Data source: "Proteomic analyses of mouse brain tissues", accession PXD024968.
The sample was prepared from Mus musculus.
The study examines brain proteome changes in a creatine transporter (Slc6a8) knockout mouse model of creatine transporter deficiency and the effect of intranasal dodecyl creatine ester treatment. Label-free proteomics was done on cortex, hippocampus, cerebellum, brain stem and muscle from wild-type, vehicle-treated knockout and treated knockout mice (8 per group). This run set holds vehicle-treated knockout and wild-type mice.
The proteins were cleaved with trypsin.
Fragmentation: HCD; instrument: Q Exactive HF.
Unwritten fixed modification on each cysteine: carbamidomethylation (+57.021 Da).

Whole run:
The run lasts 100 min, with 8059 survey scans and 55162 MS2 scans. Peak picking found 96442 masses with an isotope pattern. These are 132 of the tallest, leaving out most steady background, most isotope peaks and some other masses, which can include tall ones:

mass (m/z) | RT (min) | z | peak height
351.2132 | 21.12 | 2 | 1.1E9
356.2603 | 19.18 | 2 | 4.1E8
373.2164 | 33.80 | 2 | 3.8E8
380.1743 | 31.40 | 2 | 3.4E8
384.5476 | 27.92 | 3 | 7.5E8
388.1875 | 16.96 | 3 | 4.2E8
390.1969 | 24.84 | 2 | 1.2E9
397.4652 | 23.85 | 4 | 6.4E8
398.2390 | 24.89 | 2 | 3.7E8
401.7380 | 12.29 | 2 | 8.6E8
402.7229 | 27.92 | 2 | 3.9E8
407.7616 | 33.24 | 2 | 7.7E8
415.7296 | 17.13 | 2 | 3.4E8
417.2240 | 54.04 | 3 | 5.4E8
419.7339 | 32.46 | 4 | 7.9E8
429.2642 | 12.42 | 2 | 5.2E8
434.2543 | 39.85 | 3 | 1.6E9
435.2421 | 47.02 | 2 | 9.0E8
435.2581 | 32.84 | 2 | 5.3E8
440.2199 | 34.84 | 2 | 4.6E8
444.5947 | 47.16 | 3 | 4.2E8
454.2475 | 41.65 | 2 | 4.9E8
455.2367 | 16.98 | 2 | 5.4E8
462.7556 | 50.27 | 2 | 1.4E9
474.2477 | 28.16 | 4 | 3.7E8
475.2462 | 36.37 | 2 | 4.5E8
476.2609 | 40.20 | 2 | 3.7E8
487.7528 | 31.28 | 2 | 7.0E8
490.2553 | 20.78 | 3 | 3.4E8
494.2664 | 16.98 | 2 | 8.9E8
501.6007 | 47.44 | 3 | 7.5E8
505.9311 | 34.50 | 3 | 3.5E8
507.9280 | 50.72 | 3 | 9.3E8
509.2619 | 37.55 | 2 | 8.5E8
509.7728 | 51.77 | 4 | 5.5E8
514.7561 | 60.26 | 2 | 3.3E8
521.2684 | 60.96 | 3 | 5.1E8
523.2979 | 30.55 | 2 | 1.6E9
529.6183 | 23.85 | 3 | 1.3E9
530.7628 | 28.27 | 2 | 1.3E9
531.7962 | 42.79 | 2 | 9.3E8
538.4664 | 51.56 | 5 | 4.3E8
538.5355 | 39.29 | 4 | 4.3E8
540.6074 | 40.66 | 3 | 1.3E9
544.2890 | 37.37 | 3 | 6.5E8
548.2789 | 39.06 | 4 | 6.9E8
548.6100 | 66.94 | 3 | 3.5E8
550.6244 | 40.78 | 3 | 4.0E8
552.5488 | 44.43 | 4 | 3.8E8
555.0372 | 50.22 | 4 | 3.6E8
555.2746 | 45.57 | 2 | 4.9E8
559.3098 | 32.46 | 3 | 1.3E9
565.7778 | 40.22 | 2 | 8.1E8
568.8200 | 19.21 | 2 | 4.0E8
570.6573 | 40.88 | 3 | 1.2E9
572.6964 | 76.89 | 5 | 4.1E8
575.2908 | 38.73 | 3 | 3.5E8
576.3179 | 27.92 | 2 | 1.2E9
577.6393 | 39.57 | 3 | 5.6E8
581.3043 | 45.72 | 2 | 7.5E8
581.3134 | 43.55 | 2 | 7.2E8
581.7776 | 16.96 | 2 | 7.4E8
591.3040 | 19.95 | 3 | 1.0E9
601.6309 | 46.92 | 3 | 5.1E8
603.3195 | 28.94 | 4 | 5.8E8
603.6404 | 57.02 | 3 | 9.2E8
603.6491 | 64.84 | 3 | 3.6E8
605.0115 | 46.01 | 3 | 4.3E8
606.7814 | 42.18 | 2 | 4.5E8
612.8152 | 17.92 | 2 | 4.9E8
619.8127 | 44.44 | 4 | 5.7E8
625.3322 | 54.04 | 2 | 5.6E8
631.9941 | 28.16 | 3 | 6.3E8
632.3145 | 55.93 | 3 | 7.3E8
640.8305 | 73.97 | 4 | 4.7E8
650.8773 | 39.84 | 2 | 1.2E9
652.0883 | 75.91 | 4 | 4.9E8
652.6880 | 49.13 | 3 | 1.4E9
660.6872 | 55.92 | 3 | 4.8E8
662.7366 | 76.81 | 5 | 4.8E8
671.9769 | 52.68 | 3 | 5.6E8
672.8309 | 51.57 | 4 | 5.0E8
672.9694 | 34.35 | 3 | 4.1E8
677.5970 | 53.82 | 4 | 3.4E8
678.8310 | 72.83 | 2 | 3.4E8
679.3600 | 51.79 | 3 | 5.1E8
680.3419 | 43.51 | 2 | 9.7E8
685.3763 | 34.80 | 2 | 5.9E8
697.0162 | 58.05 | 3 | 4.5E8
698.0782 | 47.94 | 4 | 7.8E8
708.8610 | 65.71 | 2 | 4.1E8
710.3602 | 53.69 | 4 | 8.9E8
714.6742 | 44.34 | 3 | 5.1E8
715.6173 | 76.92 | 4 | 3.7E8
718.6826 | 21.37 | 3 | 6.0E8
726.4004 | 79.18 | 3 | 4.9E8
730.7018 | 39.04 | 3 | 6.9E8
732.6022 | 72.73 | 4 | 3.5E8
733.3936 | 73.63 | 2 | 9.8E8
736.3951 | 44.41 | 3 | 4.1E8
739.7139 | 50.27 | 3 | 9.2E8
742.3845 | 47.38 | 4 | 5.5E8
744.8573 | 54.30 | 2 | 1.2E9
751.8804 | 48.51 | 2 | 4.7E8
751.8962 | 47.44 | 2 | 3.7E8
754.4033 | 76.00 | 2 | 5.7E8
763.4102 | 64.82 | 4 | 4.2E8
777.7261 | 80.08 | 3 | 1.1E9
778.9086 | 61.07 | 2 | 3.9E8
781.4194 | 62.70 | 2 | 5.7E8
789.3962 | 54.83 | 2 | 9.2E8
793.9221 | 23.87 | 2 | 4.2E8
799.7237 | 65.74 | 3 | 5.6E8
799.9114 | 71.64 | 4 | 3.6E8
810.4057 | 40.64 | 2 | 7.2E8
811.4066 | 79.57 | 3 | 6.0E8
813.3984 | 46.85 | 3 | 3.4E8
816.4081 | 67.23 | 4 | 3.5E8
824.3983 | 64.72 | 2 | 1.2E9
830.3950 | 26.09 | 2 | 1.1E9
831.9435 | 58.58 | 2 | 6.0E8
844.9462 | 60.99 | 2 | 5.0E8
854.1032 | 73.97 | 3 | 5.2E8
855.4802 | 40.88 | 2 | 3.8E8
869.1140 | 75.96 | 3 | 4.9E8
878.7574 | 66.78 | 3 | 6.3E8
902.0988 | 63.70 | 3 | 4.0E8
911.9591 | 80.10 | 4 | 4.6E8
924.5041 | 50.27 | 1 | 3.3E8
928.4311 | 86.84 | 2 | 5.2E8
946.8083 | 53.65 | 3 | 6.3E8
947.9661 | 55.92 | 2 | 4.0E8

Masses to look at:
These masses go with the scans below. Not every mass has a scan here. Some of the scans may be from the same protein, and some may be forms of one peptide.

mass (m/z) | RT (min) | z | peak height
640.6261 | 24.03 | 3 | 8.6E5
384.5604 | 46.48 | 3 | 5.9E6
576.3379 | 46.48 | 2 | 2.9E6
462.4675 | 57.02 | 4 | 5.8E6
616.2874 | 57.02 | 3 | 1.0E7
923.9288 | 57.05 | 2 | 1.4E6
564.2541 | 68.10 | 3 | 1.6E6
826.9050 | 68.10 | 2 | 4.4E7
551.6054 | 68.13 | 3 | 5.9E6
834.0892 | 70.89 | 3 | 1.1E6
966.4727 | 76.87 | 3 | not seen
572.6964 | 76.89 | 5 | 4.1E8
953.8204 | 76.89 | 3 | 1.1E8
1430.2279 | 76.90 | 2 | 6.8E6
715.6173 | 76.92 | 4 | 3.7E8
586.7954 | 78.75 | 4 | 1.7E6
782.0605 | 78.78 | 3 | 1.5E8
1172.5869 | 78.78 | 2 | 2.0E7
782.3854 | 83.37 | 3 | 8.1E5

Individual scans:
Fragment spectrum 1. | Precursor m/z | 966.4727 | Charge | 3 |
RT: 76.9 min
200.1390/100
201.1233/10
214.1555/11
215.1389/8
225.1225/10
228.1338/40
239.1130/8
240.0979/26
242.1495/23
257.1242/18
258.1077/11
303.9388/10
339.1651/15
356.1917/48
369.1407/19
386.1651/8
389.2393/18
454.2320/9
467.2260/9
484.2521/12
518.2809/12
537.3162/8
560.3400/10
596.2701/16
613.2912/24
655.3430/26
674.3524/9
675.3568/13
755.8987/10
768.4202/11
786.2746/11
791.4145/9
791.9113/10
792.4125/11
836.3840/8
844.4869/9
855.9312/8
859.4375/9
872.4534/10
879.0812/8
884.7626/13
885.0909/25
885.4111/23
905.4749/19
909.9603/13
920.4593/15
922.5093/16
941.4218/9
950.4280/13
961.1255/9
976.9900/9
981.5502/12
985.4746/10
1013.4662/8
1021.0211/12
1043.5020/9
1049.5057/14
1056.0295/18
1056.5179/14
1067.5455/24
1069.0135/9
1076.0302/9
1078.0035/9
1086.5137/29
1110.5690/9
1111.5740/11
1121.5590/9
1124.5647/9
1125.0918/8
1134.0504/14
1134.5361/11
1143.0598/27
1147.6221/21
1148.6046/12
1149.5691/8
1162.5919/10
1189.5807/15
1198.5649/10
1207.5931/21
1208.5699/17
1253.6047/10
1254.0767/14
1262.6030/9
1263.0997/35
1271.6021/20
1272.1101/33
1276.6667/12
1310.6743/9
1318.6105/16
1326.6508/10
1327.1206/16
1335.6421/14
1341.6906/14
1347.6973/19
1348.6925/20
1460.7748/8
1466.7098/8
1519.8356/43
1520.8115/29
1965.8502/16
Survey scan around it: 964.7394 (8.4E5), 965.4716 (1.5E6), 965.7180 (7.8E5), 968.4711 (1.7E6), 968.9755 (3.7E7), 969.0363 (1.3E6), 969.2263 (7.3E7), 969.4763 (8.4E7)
Call: NLQQEISDLTEQIAEGGKHIHELEK and a potassium ion in place of a proton (+37.956 Da), position not fixed by the fragments - very likely
From: Myosin-4 (Myh4, Q5SX39) (or a close relative)
Assigned peaks: y3 at 389.2393 | y4 at 518.2809 | y5 at 655.3430 | y6 at 768.4202 | y7 at 905.4749 | y10 at 1147.6221 | y11 at 1276.6667 | y12 at 1347.6973 | y12^2 at 674.3524 | y13 at 1460.7748 | y15^2 at 859.4375 | y16^2 at 909.9603 | y19^2 at 1086.5137 | y20^2 at 1143.0598 | y21^2 at 1207.5931 | y22^2 at 1271.6021 | y23^2 at 1335.6421 | b2 at 228.1338 | b3 at 356.1917 | b4 at 484.2521 | b5 at 613.2912 | y19-NH3^2 at 1078.0035 | y20-H2O^2 at 1134.0504 | y20-NH3^2 at 1134.5361 | y21-H2O^2 at 1198.5649 | y22-H2O^2 at 1262.6030 | y22-NH3^2 at 1263.0997 | y23-H2O^2 at 1326.6508 | y23-NH3^2 at 1327.1206 | b3-NH3 at 339.1651 | b4-NH3 at 467.2260 | b5-NH3 at 596.2701 | a2 at 200.1390 | int IS at 201.1233 | int LQ-CO at 214.1555 | int LT at 215.1389 | int QE-H2O at 240.0979 | int LQ at 242.1495 | int QQ at 257.1242 | int QE at 258.1077 | int QQE at 386.1651 | y22^2 iso1 at 1272.1101 | y12 iso1 at 1348.6925

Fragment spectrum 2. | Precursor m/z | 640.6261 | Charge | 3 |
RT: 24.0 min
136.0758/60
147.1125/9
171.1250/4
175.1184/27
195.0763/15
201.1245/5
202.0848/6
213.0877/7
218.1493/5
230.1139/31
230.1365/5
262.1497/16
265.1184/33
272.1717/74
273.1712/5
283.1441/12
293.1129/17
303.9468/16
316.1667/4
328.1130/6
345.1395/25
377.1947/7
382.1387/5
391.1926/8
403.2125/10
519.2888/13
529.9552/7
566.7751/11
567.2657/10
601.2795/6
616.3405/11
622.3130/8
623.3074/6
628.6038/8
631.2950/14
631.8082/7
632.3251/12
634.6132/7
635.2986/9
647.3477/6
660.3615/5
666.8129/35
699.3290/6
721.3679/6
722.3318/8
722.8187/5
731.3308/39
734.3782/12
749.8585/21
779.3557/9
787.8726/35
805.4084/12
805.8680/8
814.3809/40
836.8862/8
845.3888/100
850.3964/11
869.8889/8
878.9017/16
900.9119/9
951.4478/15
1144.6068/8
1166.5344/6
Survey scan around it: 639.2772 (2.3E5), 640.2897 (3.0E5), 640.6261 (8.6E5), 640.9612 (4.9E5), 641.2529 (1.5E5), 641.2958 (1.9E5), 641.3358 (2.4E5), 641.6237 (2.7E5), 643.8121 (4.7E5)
Call: YEETQAELEASQKESR + a sodium ion in place of a proton (+21.982 Da) (site open) - very likely
From: Myosin-4 (Myh4, Q5SX39)
Assigned peaks: y1 at 175.1184 | y2 at 262.1497 | y3 at 391.1926 | y4 at 519.2888 | y5 at 647.3477 | y6 at 734.3782 | y7 at 805.4084 | y7^2 at 403.2125 | y11^2 at 635.2986 | y12^2 at 699.3290 | y13^2 at 749.8585 | y14^2 at 814.3809 | y15^2 at 878.9017 | b2 at 293.1129 | y14-NH3^2 at 805.8680 | y15-H2O^2 at 869.8889 | a2 at 265.1184 | precursor-H2O^3 at 634.6132 | immonium Y at 136.0758

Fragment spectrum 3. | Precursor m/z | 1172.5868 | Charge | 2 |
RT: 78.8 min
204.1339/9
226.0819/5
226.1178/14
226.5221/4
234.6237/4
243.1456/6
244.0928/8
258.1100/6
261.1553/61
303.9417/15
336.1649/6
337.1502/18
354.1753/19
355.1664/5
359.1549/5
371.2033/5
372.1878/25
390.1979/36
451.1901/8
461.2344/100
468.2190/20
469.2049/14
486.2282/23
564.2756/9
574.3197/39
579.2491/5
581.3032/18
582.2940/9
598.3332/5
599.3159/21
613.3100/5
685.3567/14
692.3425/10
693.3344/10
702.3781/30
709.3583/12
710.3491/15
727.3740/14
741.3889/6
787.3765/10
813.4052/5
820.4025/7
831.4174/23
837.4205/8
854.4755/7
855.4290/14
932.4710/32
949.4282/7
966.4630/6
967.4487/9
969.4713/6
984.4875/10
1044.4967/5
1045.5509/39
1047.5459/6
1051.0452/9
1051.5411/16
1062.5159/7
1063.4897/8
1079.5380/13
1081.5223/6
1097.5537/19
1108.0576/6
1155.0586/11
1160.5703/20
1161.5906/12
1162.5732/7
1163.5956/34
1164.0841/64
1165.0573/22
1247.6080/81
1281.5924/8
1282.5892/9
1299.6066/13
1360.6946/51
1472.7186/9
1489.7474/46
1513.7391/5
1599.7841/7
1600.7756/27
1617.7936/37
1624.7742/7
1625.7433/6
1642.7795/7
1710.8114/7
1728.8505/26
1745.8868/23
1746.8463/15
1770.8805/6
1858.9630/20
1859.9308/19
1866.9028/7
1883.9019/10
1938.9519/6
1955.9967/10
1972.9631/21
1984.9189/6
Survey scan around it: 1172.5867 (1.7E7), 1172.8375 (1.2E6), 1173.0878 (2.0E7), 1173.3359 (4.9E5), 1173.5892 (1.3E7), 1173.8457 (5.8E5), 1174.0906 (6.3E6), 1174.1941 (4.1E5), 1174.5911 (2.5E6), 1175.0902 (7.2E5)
Call: ENKNLQQEISDLTEQIAEGGK - near certain
From: Myosin-4 (Myh4, Q5SX39) (or a close relative)
Assigned peaks: y2 at 204.1339 | y3 at 261.1553 | y4 at 390.1979 | y5 at 461.2344 | y6 at 574.3197 | y7 at 702.3781 | y8 at 831.4174 | y9 at 932.4710 | y10 at 1045.5509 | y11 at 1160.5703 | y12 at 1247.6080 | y13 at 1360.6946 | y14 at 1489.7474 | y15 at 1617.7936 | y17 at 1858.9630 | y18 at 1972.9631 | y19^2 at 1051.0452 | y20^2 at 1108.0576 | b2 at 244.0928 | b3 at 372.1878 | b4 at 486.2282 | b5 at 599.3159 | b6 at 727.3740 | b7 at 855.4290 | b8 at 984.4875 | b9 at 1097.5537 | b11 at 1299.6066 | b13 at 1513.7391 | b14 at 1642.7795 | b15 at 1770.8805 | b16 at 1883.9019 | y3-H2O at 243.1456 | y7-NH3 at 685.3567 | y8-H2O at 813.4052 | y14-NH3 at 1472.7186 | y15-H2O at 1599.7841 | y15-NH3 at 1600.7756 | y16-NH3 at 1728.8505 | b2-H2O at 226.0819 | b3-H2O at 354.1753 | b3-NH3 at 355.1664 | b4-H2O at 468.2190 | b4-NH3 at 469.2049 | b5-H2O at 581.3032 | b5-NH3 at 582.2940 | b6-H2O at 709.3583 | b6-NH3 at 710.3491 | b7-H2O at 837.4205 | b8-H2O at 966.4630 | b8-NH3 at 967.4487 | b9-H2O at 1079.5380 | b11-H2O at 1281.5924 | b11-NH3 at 1282.5892 | b14-H2O at 1624.7742 | b14-NH3 at 1625.7433 | b16-NH3 at 1866.9028 | b17-NH3^2 at 969.4713 | b19-NH3^2 at 1062.5159 | precursor-H2O^2 at 1163.5956 | precursor-NH3^2 at 1164.0841 | int QE at 258.1100 | int TEQ at 359.1549 | y19^2 iso1 at 1051.5411

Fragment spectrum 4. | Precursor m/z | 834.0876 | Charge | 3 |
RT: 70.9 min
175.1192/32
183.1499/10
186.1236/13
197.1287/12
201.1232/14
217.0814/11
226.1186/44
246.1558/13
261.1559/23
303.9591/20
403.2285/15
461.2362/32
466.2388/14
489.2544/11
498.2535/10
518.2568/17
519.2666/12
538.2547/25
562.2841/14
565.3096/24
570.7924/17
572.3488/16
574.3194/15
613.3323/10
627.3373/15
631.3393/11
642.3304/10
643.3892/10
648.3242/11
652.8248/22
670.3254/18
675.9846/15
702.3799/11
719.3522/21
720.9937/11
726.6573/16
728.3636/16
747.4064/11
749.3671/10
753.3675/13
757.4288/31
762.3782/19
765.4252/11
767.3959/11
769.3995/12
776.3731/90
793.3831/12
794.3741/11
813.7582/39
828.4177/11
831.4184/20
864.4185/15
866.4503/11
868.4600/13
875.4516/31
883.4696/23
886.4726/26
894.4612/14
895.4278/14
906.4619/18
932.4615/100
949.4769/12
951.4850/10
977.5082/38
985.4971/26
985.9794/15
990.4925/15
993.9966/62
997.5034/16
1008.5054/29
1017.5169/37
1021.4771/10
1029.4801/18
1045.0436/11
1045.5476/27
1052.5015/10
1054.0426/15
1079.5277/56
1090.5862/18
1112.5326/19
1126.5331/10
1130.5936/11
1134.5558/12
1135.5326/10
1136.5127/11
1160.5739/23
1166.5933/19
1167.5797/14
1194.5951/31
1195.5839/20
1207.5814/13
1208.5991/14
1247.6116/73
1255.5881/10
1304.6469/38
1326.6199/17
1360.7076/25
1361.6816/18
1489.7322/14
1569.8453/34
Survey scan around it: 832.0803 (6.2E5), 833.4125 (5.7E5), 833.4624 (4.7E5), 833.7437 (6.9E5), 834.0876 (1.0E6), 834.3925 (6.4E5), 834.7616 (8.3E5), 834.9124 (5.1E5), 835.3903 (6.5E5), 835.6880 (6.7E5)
Compared with scan 3, the neutral mass is about 156.08 Da heavier. Shared peaks include scan 3's y7, y8, y9, y10, y11, y12, y13 and y14. Shifted by that mass: scan 3's b6 to 883.4696 (b7 here).
Call: RENKNLQQEISDLTEQIAEGGK - very likely
From: Myosin-4 (Myh4, Q5SX39) (or a close relative)
Assigned peaks: y3 at 261.1559 | y5 at 461.2362 | y6 at 574.3194 | y7 at 702.3799 | y8 at 831.4184 | y9 at 932.4615 | y10 at 1045.5476 | y11 at 1160.5739 | y12 at 1247.6116 | y13 at 1360.7076 | y14 at 1489.7322 | b5 at 642.3304 | b7 at 883.4696 | b9^2 at 570.7924 | b10^2 at 627.3373 | b12^2 at 728.3636 | y2-H2O at 186.1236 | y16-H2O^2 at 864.4185 | b7-NH3 at 866.4503 | b9-NH3^2 at 562.2841 | b12-H2O^2 at 719.3522 | precursor-NH3^3 at 828.4177
Probably co-isolated: TNHLVTVEGGWPQFGVGAEICAR (3+), giving y1 at 175.1192 | y2 at 246.1558 | b4 at 466.2388 | b5 at 565.3096 | b7 at 765.4252 | y7 at 776.3731 | b9 at 951.4850 | b10 at 1008.5054 | y10 at 1079.5277 | b11 at 1194.5951 | y11 at 1207.5814 | y12 at 1304.6469

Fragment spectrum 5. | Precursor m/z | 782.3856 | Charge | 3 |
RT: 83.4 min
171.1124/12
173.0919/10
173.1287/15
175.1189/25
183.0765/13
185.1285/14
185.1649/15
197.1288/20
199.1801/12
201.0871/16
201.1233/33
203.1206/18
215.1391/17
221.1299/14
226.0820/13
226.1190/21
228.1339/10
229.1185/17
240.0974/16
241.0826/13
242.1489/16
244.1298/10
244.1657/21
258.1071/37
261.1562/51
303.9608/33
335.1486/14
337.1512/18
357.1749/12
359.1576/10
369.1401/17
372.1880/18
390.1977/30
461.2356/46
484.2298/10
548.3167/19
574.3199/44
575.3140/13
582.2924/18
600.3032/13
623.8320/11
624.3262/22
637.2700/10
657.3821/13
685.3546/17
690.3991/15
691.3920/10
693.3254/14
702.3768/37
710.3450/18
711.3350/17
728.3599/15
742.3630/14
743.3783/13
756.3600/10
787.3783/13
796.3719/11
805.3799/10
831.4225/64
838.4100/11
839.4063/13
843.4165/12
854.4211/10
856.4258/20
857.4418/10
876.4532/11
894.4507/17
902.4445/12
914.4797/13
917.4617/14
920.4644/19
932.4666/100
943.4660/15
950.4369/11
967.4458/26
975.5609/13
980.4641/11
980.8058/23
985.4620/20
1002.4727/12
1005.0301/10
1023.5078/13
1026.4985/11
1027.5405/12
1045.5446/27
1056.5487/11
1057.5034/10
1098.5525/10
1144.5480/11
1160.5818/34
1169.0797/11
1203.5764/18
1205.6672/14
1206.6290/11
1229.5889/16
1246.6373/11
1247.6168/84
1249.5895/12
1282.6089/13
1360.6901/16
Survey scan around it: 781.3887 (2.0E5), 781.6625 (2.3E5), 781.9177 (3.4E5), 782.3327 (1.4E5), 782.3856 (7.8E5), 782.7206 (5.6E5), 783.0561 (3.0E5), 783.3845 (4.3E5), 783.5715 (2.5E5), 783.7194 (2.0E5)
Relative to scan 3, this peptide measures about 0.98 Da heavier. Shared peaks include scan 3's y6, y7, y8, y9, y10, y11, y12 and y13. Shifted by that mass: that scan's b5 to 600.3032, b6 to 728.3599, b8 to 985.4620, b9 to 1098.5525.
Call: ENKN[+0.9840]LQQEISDLTEQIAEGGK - toss-up; or EN[+0.9840]KNLQQEISDLTEQIAEGGK - long shot
From: Myosin-4 (Myh4, Q5SX39) (or a close relative)
Assigned peaks for the first candidate: y3 at 261.1562 | y4 at 390.1977 | y5 at 461.2356 | y6 at 574.3199 | y7 at 702.3768 | y8 at 831.4225 | y9 at 932.4666 | y10 at 1045.5446 | y11 at 1160.5818 | y12 at 1247.6168 | y13 at 1360.6901 | b3 at 372.1880 | b5 at 600.3032 | b6 at 728.3599 | b7 at 856.4258 | b8 at 985.4620 | b9 at 1098.5525 | y3-NH3 at 244.1298 | y7-NH3 at 685.3546 | y10-H2O at 1027.5405 | y12-H2O at 1229.5889 | b2-H2O at 226.0820 | b5-H2O at 582.2924 | b6-H2O at 710.3450 | b6-NH3 at 711.3350 | b7-H2O at 838.4100 | b8-H2O at 967.4458 | b8-H2O^2 at 484.2298 | b11-H2O at 1282.6089 | int AE-CO at 173.0919 | int IS-CO at 173.1287 | int AE-H2O at 183.0765 | int IA at 185.1285 | int LT-H2O at 197.1288 | int AE at 201.0871 | int IS at 201.1233 | int LT at 215.1391 | int N[+0.9840]L at 229.1185 | int QE-H2O at 240.0974 | int LQ at 242.1489 | int QE at 258.1071 | int N[+0.9840]LQ at 357.1749 | int TEQ at 359.1576

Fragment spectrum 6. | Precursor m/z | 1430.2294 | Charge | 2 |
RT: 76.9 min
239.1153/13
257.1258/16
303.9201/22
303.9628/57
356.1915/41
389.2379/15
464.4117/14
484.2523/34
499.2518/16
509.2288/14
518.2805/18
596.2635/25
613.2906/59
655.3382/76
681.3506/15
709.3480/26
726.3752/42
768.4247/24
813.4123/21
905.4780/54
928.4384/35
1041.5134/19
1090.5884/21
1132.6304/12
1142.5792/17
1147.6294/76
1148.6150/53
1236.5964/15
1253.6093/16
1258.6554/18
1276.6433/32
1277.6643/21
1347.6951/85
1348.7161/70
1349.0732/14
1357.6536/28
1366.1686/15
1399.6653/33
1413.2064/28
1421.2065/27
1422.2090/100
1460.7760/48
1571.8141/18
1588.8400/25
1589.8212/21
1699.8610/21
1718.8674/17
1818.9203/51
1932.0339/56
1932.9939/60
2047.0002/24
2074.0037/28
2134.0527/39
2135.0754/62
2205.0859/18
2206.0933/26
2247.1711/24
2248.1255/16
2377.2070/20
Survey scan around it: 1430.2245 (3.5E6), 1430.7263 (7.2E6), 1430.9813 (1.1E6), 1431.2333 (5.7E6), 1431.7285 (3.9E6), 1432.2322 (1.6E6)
Relative to scan 1, the neutral mass is about 37.95 Da lighter. Recurring here: that scan's y4, y5, y6, y7, y10, y11, y12 and y13.
Call: NLQQEISDLTEQIAEGGKHIHELEK - near certain
From: Myosin-4 (Myh4, Q5SX39) (or a close relative)
Assigned peaks: y3 at 389.2379 | y4 at 518.2805 | y5 at 655.3382 | y6 at 768.4247 | y7 at 905.4780 | y9 at 1090.5884 | y10 at 1147.6294 | y11 at 1276.6433 | y12 at 1347.6951 | y13 at 1460.7760 | y14 at 1588.8400 | y16 at 1818.9203 | y17 at 1932.0339 | y19 at 2134.0527 | y20 at 2247.1711 | b3 at 356.1915 | b4 at 484.2523 | b5 at 613.2906 | b6 at 726.3752 | b7 at 813.4123 | b8 at 928.4384 | b9 at 1041.5134 | b10 at 1142.5792 | b12 at 1399.6653 | b20 at 2205.0859 | y11-H2O at 1258.6554 | y14-NH3 at 1571.8141 | y15-H2O at 1699.8610 | b5-NH3 at 596.2635 | b6-NH3 at 709.3480 | b11-H2O at 1253.6093 | b19-H2O at 2074.0037 | precursor-H2O^2 at 1421.2065 | int QQ at 257.1258 | int LQQE at 499.2518 | b20 iso1 at 2206.0933

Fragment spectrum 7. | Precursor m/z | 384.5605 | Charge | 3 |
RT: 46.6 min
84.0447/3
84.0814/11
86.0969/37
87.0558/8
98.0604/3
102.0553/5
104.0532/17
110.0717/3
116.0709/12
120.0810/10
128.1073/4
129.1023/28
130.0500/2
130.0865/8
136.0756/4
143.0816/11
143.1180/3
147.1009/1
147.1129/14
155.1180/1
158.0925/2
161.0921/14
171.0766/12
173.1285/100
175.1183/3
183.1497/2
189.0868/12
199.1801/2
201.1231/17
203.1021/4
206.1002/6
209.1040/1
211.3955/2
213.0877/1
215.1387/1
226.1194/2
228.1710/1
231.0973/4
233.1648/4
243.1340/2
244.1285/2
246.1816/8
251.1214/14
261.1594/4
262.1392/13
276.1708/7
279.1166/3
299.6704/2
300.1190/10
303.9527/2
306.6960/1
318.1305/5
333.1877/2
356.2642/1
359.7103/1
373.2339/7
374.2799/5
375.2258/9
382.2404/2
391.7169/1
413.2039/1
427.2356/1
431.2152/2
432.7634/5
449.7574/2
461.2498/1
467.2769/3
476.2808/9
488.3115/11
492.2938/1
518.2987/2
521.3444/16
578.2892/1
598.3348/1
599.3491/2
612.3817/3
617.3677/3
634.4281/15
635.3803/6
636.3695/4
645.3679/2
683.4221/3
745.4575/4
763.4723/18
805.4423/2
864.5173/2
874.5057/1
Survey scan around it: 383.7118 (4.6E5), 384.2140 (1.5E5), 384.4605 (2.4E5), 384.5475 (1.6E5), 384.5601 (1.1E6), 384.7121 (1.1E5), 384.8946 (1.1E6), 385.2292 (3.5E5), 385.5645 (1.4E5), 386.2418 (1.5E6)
Call: SLSTELFKVK - near certain
From: Myosin-4 (Myh4, Q5SX39)
Assigned peaks: y1 at 147.1129 | y2 at 246.1816 | y3 at 374.2799 | y4 at 521.3444 | y5 at 634.4281 | y6 at 763.4723 | y6^2 at 382.2404 | y7 at 864.5173 | y7^2 at 432.7634 | y8^2 at 476.2808 | b2 at 201.1231 | y1-H2O at 129.1023 | y1-NH3 at 130.0865 | y2-H2O at 228.1710 | y3-H2O at 356.2642 | y6-H2O at 745.4575 | y6-H2O^2 at 373.2339 | y8-H2O^2 at 467.2769 | a2 at 173.1285 | int ST-CO at 161.0921 | int ST-H2O at 171.0766 | int ST at 189.0868 | int TE-CO at 203.1021 | int TE-H2O at 213.0877 | int EL-CO at 215.1387 | int TE at 231.0973 | int LF-CO at 233.1648 | int EL at 243.1340 | int LF at 261.1594 | int FK at 276.1708 | int STE-H2O at 300.1190 | int STE at 318.1305 | int LSTE at 431.2152 | int ELFK at 518.2987 | immonium E-H2O at 84.0447 | immonium K-NH3 at 84.0814 | immonium L/I at 86.0969 | immonium E at 102.0553 | immonium F at 120.0810

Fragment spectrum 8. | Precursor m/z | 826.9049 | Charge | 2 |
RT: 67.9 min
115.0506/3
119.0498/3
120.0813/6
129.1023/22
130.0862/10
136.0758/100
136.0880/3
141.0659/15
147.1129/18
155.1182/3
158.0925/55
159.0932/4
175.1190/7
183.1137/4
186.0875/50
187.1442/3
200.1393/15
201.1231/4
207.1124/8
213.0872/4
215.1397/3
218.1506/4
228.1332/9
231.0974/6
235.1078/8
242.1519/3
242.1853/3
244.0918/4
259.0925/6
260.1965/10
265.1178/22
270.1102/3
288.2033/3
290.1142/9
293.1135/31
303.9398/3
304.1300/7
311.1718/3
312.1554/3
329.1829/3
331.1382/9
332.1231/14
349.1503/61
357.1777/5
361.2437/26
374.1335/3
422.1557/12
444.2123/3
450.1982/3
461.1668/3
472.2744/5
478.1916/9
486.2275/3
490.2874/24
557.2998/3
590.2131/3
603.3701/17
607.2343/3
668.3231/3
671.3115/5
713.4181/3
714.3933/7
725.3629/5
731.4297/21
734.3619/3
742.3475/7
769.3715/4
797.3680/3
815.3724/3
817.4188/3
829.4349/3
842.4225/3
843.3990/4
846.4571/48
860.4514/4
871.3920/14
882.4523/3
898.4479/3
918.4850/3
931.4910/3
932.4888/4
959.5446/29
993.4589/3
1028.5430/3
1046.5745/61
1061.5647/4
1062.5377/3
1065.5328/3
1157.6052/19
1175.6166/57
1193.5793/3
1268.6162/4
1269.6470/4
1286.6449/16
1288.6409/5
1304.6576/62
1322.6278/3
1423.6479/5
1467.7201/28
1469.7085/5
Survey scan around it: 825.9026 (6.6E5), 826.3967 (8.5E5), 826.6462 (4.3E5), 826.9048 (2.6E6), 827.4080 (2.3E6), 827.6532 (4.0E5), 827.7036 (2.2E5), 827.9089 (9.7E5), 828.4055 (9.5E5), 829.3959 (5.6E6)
Call: NAYEESLDQLETLK - near certain
From: Myosin-4 (Myh4, Q5SX39) (or a close relative)
Assigned peaks: y1 at 147.1129 | y2 at 260.1965 | y3 at 361.2437 | y4 at 490.2874 | y5 at 603.3701 | y6 at 731.4297 | y7 at 846.4571 | y8 at 959.5446 | y9 at 1046.5745 | y10 at 1175.6166 | y11 at 1304.6576 | y12 at 1467.7201 | y12^2 at 734.3619 | b2 at 186.0875 | b3 at 349.1503 | b4 at 478.1916 | b5 at 607.2343 | y1-H2O at 129.1023 | y1-NH3 at 130.0862 | y2-H2O at 242.1853 | y4-H2O at 472.2744 | y6-H2O at 713.4181 | y7-NH3 at 829.4349 | y10-H2O at 1157.6052 | y11-H2O at 1286.6449 | y12-H2O^2 at 725.3629 | b3-H2O at 331.1382 | b3-NH3 at 332.1231 | b4-NH3 at 461.1668 | b5-NH3 at 590.2131 | a2 at 158.0925 | a4 at 450.1982 | int SL-H2O at 183.1137 | int TL-CO at 187.1442 | int SL at 201.1231 | int AY-CO at 207.1124 | int ET-H2O at 213.0872 | int TL at 215.1397 | int ET at 231.0974 | int AY at 235.1078 | int QL at 242.1519 | int DQ at 244.0918 | int EE at 259.0925 | int YE-CO at 265.1178 | int YE at 293.1135 | int LDQ at 357.1777 | int YEE at 422.1557 | int SLDQ at 444.2123 | immonium Y at 136.0758

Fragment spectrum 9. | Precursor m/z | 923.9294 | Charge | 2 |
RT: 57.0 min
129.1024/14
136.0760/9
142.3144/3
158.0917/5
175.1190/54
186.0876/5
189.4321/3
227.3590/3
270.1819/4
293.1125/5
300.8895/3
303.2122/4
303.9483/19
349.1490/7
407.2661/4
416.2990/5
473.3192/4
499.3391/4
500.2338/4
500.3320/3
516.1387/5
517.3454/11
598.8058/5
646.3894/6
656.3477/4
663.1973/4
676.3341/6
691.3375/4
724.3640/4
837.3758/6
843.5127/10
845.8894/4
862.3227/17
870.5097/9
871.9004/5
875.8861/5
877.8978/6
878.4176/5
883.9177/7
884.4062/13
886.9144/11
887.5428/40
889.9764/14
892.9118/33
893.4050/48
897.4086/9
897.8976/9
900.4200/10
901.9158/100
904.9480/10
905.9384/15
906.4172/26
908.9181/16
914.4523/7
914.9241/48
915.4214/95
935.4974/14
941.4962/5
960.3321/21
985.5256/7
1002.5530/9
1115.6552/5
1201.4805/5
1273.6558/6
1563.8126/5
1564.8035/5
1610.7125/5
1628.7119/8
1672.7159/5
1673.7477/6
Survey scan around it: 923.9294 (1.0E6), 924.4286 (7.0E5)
Call: NAYEESLDQLETLKR with a calcium ion in place of two protons (+37.947 Da); the site is not settled - very likely
From: Myosin-4 (Myh4, Q5SX39) (or a close relative)
Assigned peaks: y1 at 175.1190 | y2 at 303.2122 | y3 at 416.2990 | y4 at 517.3454 | y5 at 646.3894 | y7 at 887.5428 | y8 at 1002.5530 | y9 at 1115.6552 | b2 at 186.0876 | b3 at 349.1490 | b4 at 516.1387 | b8 at 960.3321 | b10 at 1201.4805 | b14 at 1672.7159 | y4-H2O at 499.3391 | y7-NH3 at 870.5097 | y8-NH3 at 985.5256 | a2 at 158.0917 | precursor-H2O^2 at 914.9241 | precursor-NH3^2 at 915.4214 | immonium Y at 136.0760

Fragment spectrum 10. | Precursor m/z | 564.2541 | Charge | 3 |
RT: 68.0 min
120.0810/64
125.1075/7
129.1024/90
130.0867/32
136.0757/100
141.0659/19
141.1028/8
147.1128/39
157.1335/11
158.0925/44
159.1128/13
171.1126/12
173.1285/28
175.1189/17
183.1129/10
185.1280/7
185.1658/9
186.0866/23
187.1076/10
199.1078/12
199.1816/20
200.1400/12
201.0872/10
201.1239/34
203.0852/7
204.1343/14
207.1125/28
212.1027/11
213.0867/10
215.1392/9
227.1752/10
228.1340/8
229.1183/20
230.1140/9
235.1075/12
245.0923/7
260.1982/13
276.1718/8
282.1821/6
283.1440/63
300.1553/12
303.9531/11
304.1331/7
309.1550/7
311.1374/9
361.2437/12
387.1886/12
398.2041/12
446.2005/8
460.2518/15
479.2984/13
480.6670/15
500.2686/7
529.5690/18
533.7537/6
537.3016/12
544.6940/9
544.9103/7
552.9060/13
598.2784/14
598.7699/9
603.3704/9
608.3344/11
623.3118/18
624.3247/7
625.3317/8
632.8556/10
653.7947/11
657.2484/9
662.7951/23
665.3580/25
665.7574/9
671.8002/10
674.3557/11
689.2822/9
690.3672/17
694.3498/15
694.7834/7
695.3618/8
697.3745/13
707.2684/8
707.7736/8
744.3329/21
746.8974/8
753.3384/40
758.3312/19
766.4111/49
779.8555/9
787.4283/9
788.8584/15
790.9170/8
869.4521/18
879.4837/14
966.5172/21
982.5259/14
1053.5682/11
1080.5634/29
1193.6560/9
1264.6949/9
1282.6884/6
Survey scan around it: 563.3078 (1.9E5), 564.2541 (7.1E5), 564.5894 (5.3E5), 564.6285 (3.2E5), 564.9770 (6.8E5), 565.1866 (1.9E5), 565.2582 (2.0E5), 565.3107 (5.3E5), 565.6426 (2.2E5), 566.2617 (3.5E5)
Relative to scan 8, this peptide measures about 37.95 Da heavier. Recurring here: that scan's b2, y1, y2, y3 and y5. Moved by the same mass, divided by the ion's charge: scan 8's y12^2 to 753.3384.
Call: NAYEESLDQLETLK with a calcium ion in place of two protons (+37.947 Da); the site is not settled - very likely
From: Myosin-4 (Myh4, Q5SX39) (or a close relative)
Assigned peaks: y1 at 147.1128 | y2 at 260.1982 | y3 at 361.2437 | y5 at 603.3704 | y11^2 at 671.8002 | y12^2 at 753.3384 | y13^2 at 788.8584 | b2 at 186.0866 | y1-H2O at 129.1024 | y1-NH3 at 130.0867 | y11-H2O^2 at 662.7951 | y12-H2O^2 at 744.3329 | y13-H2O^2 at 779.8555 | a2 at 158.0925 | immonium Y at 136.0757

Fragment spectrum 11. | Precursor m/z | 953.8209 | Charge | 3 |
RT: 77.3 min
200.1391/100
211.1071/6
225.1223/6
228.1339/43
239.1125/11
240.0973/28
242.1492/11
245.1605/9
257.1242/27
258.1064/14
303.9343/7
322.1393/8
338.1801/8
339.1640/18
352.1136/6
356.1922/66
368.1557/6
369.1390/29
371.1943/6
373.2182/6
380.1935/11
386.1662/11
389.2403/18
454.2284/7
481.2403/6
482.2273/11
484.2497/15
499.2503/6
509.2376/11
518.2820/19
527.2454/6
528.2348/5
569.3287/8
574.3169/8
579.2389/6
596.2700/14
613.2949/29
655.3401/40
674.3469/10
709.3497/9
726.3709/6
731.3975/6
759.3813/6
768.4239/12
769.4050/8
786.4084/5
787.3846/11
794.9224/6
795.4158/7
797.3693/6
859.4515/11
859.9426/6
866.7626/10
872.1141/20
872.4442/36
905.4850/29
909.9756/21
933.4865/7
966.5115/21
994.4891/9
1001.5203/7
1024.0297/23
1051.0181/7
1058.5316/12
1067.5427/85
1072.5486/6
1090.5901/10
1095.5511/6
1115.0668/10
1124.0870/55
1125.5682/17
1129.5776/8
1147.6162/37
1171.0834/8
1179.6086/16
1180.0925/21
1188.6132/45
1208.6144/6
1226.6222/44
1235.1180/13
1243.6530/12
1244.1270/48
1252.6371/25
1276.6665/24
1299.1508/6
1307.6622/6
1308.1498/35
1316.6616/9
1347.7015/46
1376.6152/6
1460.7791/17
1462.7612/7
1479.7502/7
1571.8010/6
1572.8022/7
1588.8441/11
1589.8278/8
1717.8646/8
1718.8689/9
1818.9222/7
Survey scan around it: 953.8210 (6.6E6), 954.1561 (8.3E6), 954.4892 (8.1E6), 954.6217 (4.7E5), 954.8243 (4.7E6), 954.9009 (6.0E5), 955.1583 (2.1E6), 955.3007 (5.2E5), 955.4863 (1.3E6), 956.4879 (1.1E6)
The same neutral mass as scan 6, at another charge and at about the same time. Recurring here: scan 6's y7, y9, y10, y11, y12, y13, y14 and y16.
Call: NLQQEISDLTEQIAEGGKHIHELEK - near certain
From: Myosin-4 (Myh4, Q5SX39) (or a close relative)
Assigned peaks: y3 at 389.2403 | y4 at 518.2820 | y5 at 655.3401 | y6 at 768.4239 | y7 at 905.4850 | y9 at 1090.5901 | y10 at 1147.6162 | y10^2 at 574.3169 | y11 at 1276.6665 | y12 at 1347.7015 | y12^2 at 674.3469 | y13 at 1460.7791 | y14 at 1588.8441 | y14^2 at 794.9224 | y15 at 1717.8646 | y15^2 at 859.4515 | y16 at 1818.9222 | y16^2 at 909.9756 | y17^2 at 966.5115 | y18^2 at 1024.0297 | y19^2 at 1067.5427 | y20^2 at 1124.0870 | y21^2 at 1188.6132 | y22^2 at 1252.6371 | y23^2 at 1316.6616 | b2 at 228.1339 | b3 at 356.1922 | b4 at 484.2497 | b5 at 613.2949 | b6 at 726.3709 | y14-NH3 at 1571.8010 | y14-NH3^2 at 786.4084 | y19-H2O^2 at 1058.5316 | y20-H2O^2 at 1115.0668 | y21-H2O^2 at 1179.6086 | y21-NH3^2 at 1180.0925 | y22-NH3^2 at 1244.1270 | y23-H2O^2 at 1307.6622 | y23-NH3^2 at 1308.1498 | b2-NH3 at 211.1071 | b3-H2O at 338.1801 | b3-NH3 at 339.1640 | b5-NH3 at 596.2700 | b6-NH3 at 709.3497 | a2 at 200.1391 | int QE-H2O at 240.0973 | int LQ at 242.1492 | int QQ at 257.1242 | int QE at 258.1064 | int QQE-H2O at 368.1557 | int QEI at 371.1943 | int IHE at 380.1935 | int QQE at 386.1662 | int LQQE at 499.2503 | int HELE at 509.2376 | y14-NH3 iso1 at 1572.8022 | y15 iso1 at 1718.8689

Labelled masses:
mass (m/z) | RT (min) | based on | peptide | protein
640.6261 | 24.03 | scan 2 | YEETQAELEASQKESR, carrying a sodium ion in place of a proton (+21.982 Da) at an undetermined site | Myh4
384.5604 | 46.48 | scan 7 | SLSTELFKVK | Myh4
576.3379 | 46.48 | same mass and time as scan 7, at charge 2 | SLSTELFKVK | Myh4
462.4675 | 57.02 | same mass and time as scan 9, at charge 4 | NAYEESLDQLETLKR with a calcium ion in place of two protons (+37.947 Da) (unlocalised) | Myh4 (or a close relative)
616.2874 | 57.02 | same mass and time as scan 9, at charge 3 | NAYEESLDQLETLKR, carrying a calcium ion in place of two protons (+37.947 Da) at an undetermined site | Myh4 (or a close relative)
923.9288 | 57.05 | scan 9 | NAYEESLDQLETLKR, carrying a calcium ion in place of two protons (+37.947 Da) at an undetermined site | Myh4 (or a close relative)
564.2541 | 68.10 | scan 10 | NAYEESLDQLETLK plus a calcium ion in place of two protons (+37.947 Da), site not determined | Myh4 (or a close relative)
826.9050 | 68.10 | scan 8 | NAYEESLDQLETLK | Myh4 (or a close relative)
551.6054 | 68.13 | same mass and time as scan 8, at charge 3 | NAYEESLDQLETLK | Myh4 (or a close relative)
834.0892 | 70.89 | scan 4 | RENKNLQQEISDLTEQIAEGGK | Myh4 (or a close relative)
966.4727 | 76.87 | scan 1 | NLQQEISDLTEQIAEGGKHIHELEK plus a potassium ion in place of a proton (+37.956 Da), site not determined | Myh4 (or a close relative)
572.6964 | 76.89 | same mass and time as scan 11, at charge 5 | NLQQEISDLTEQIAEGGKHIHELEK | Myh4 (or a close relative)
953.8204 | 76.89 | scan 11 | NLQQEISDLTEQIAEGGKHIHELEK | Myh4 (or a close relative)
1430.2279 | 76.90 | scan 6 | NLQQEISDLTEQIAEGGKHIHELEK | Myh4 (or a close relative)
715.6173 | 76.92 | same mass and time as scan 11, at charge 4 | NLQQEISDLTEQIAEGGKHIHELEK | Myh4 (or a close relative)
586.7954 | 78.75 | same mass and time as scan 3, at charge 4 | ENKNLQQEISDLTEQIAEGGK | Myh4 (or a close relative)
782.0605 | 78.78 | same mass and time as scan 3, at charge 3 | ENKNLQQEISDLTEQIAEGGK | Myh4 (or a close relative)
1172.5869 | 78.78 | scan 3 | ENKNLQQEISDLTEQIAEGGK | Myh4 (or a close relative)
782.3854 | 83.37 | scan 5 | ENKN[+0.9840]LQQEISDLTEQIAEGGK (site uncertain) | Myh4 (or a close relative)

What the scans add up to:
- Scans 1, 2, 3, 4, 5, 6, 7, 8, 9, 10 and 11: 7 peptides of Myosin-4 (Myh4, Q5SX39). These scans cover residues 1464-1532 of its 1939 residues. 5 of the peptides could also come from a close relative.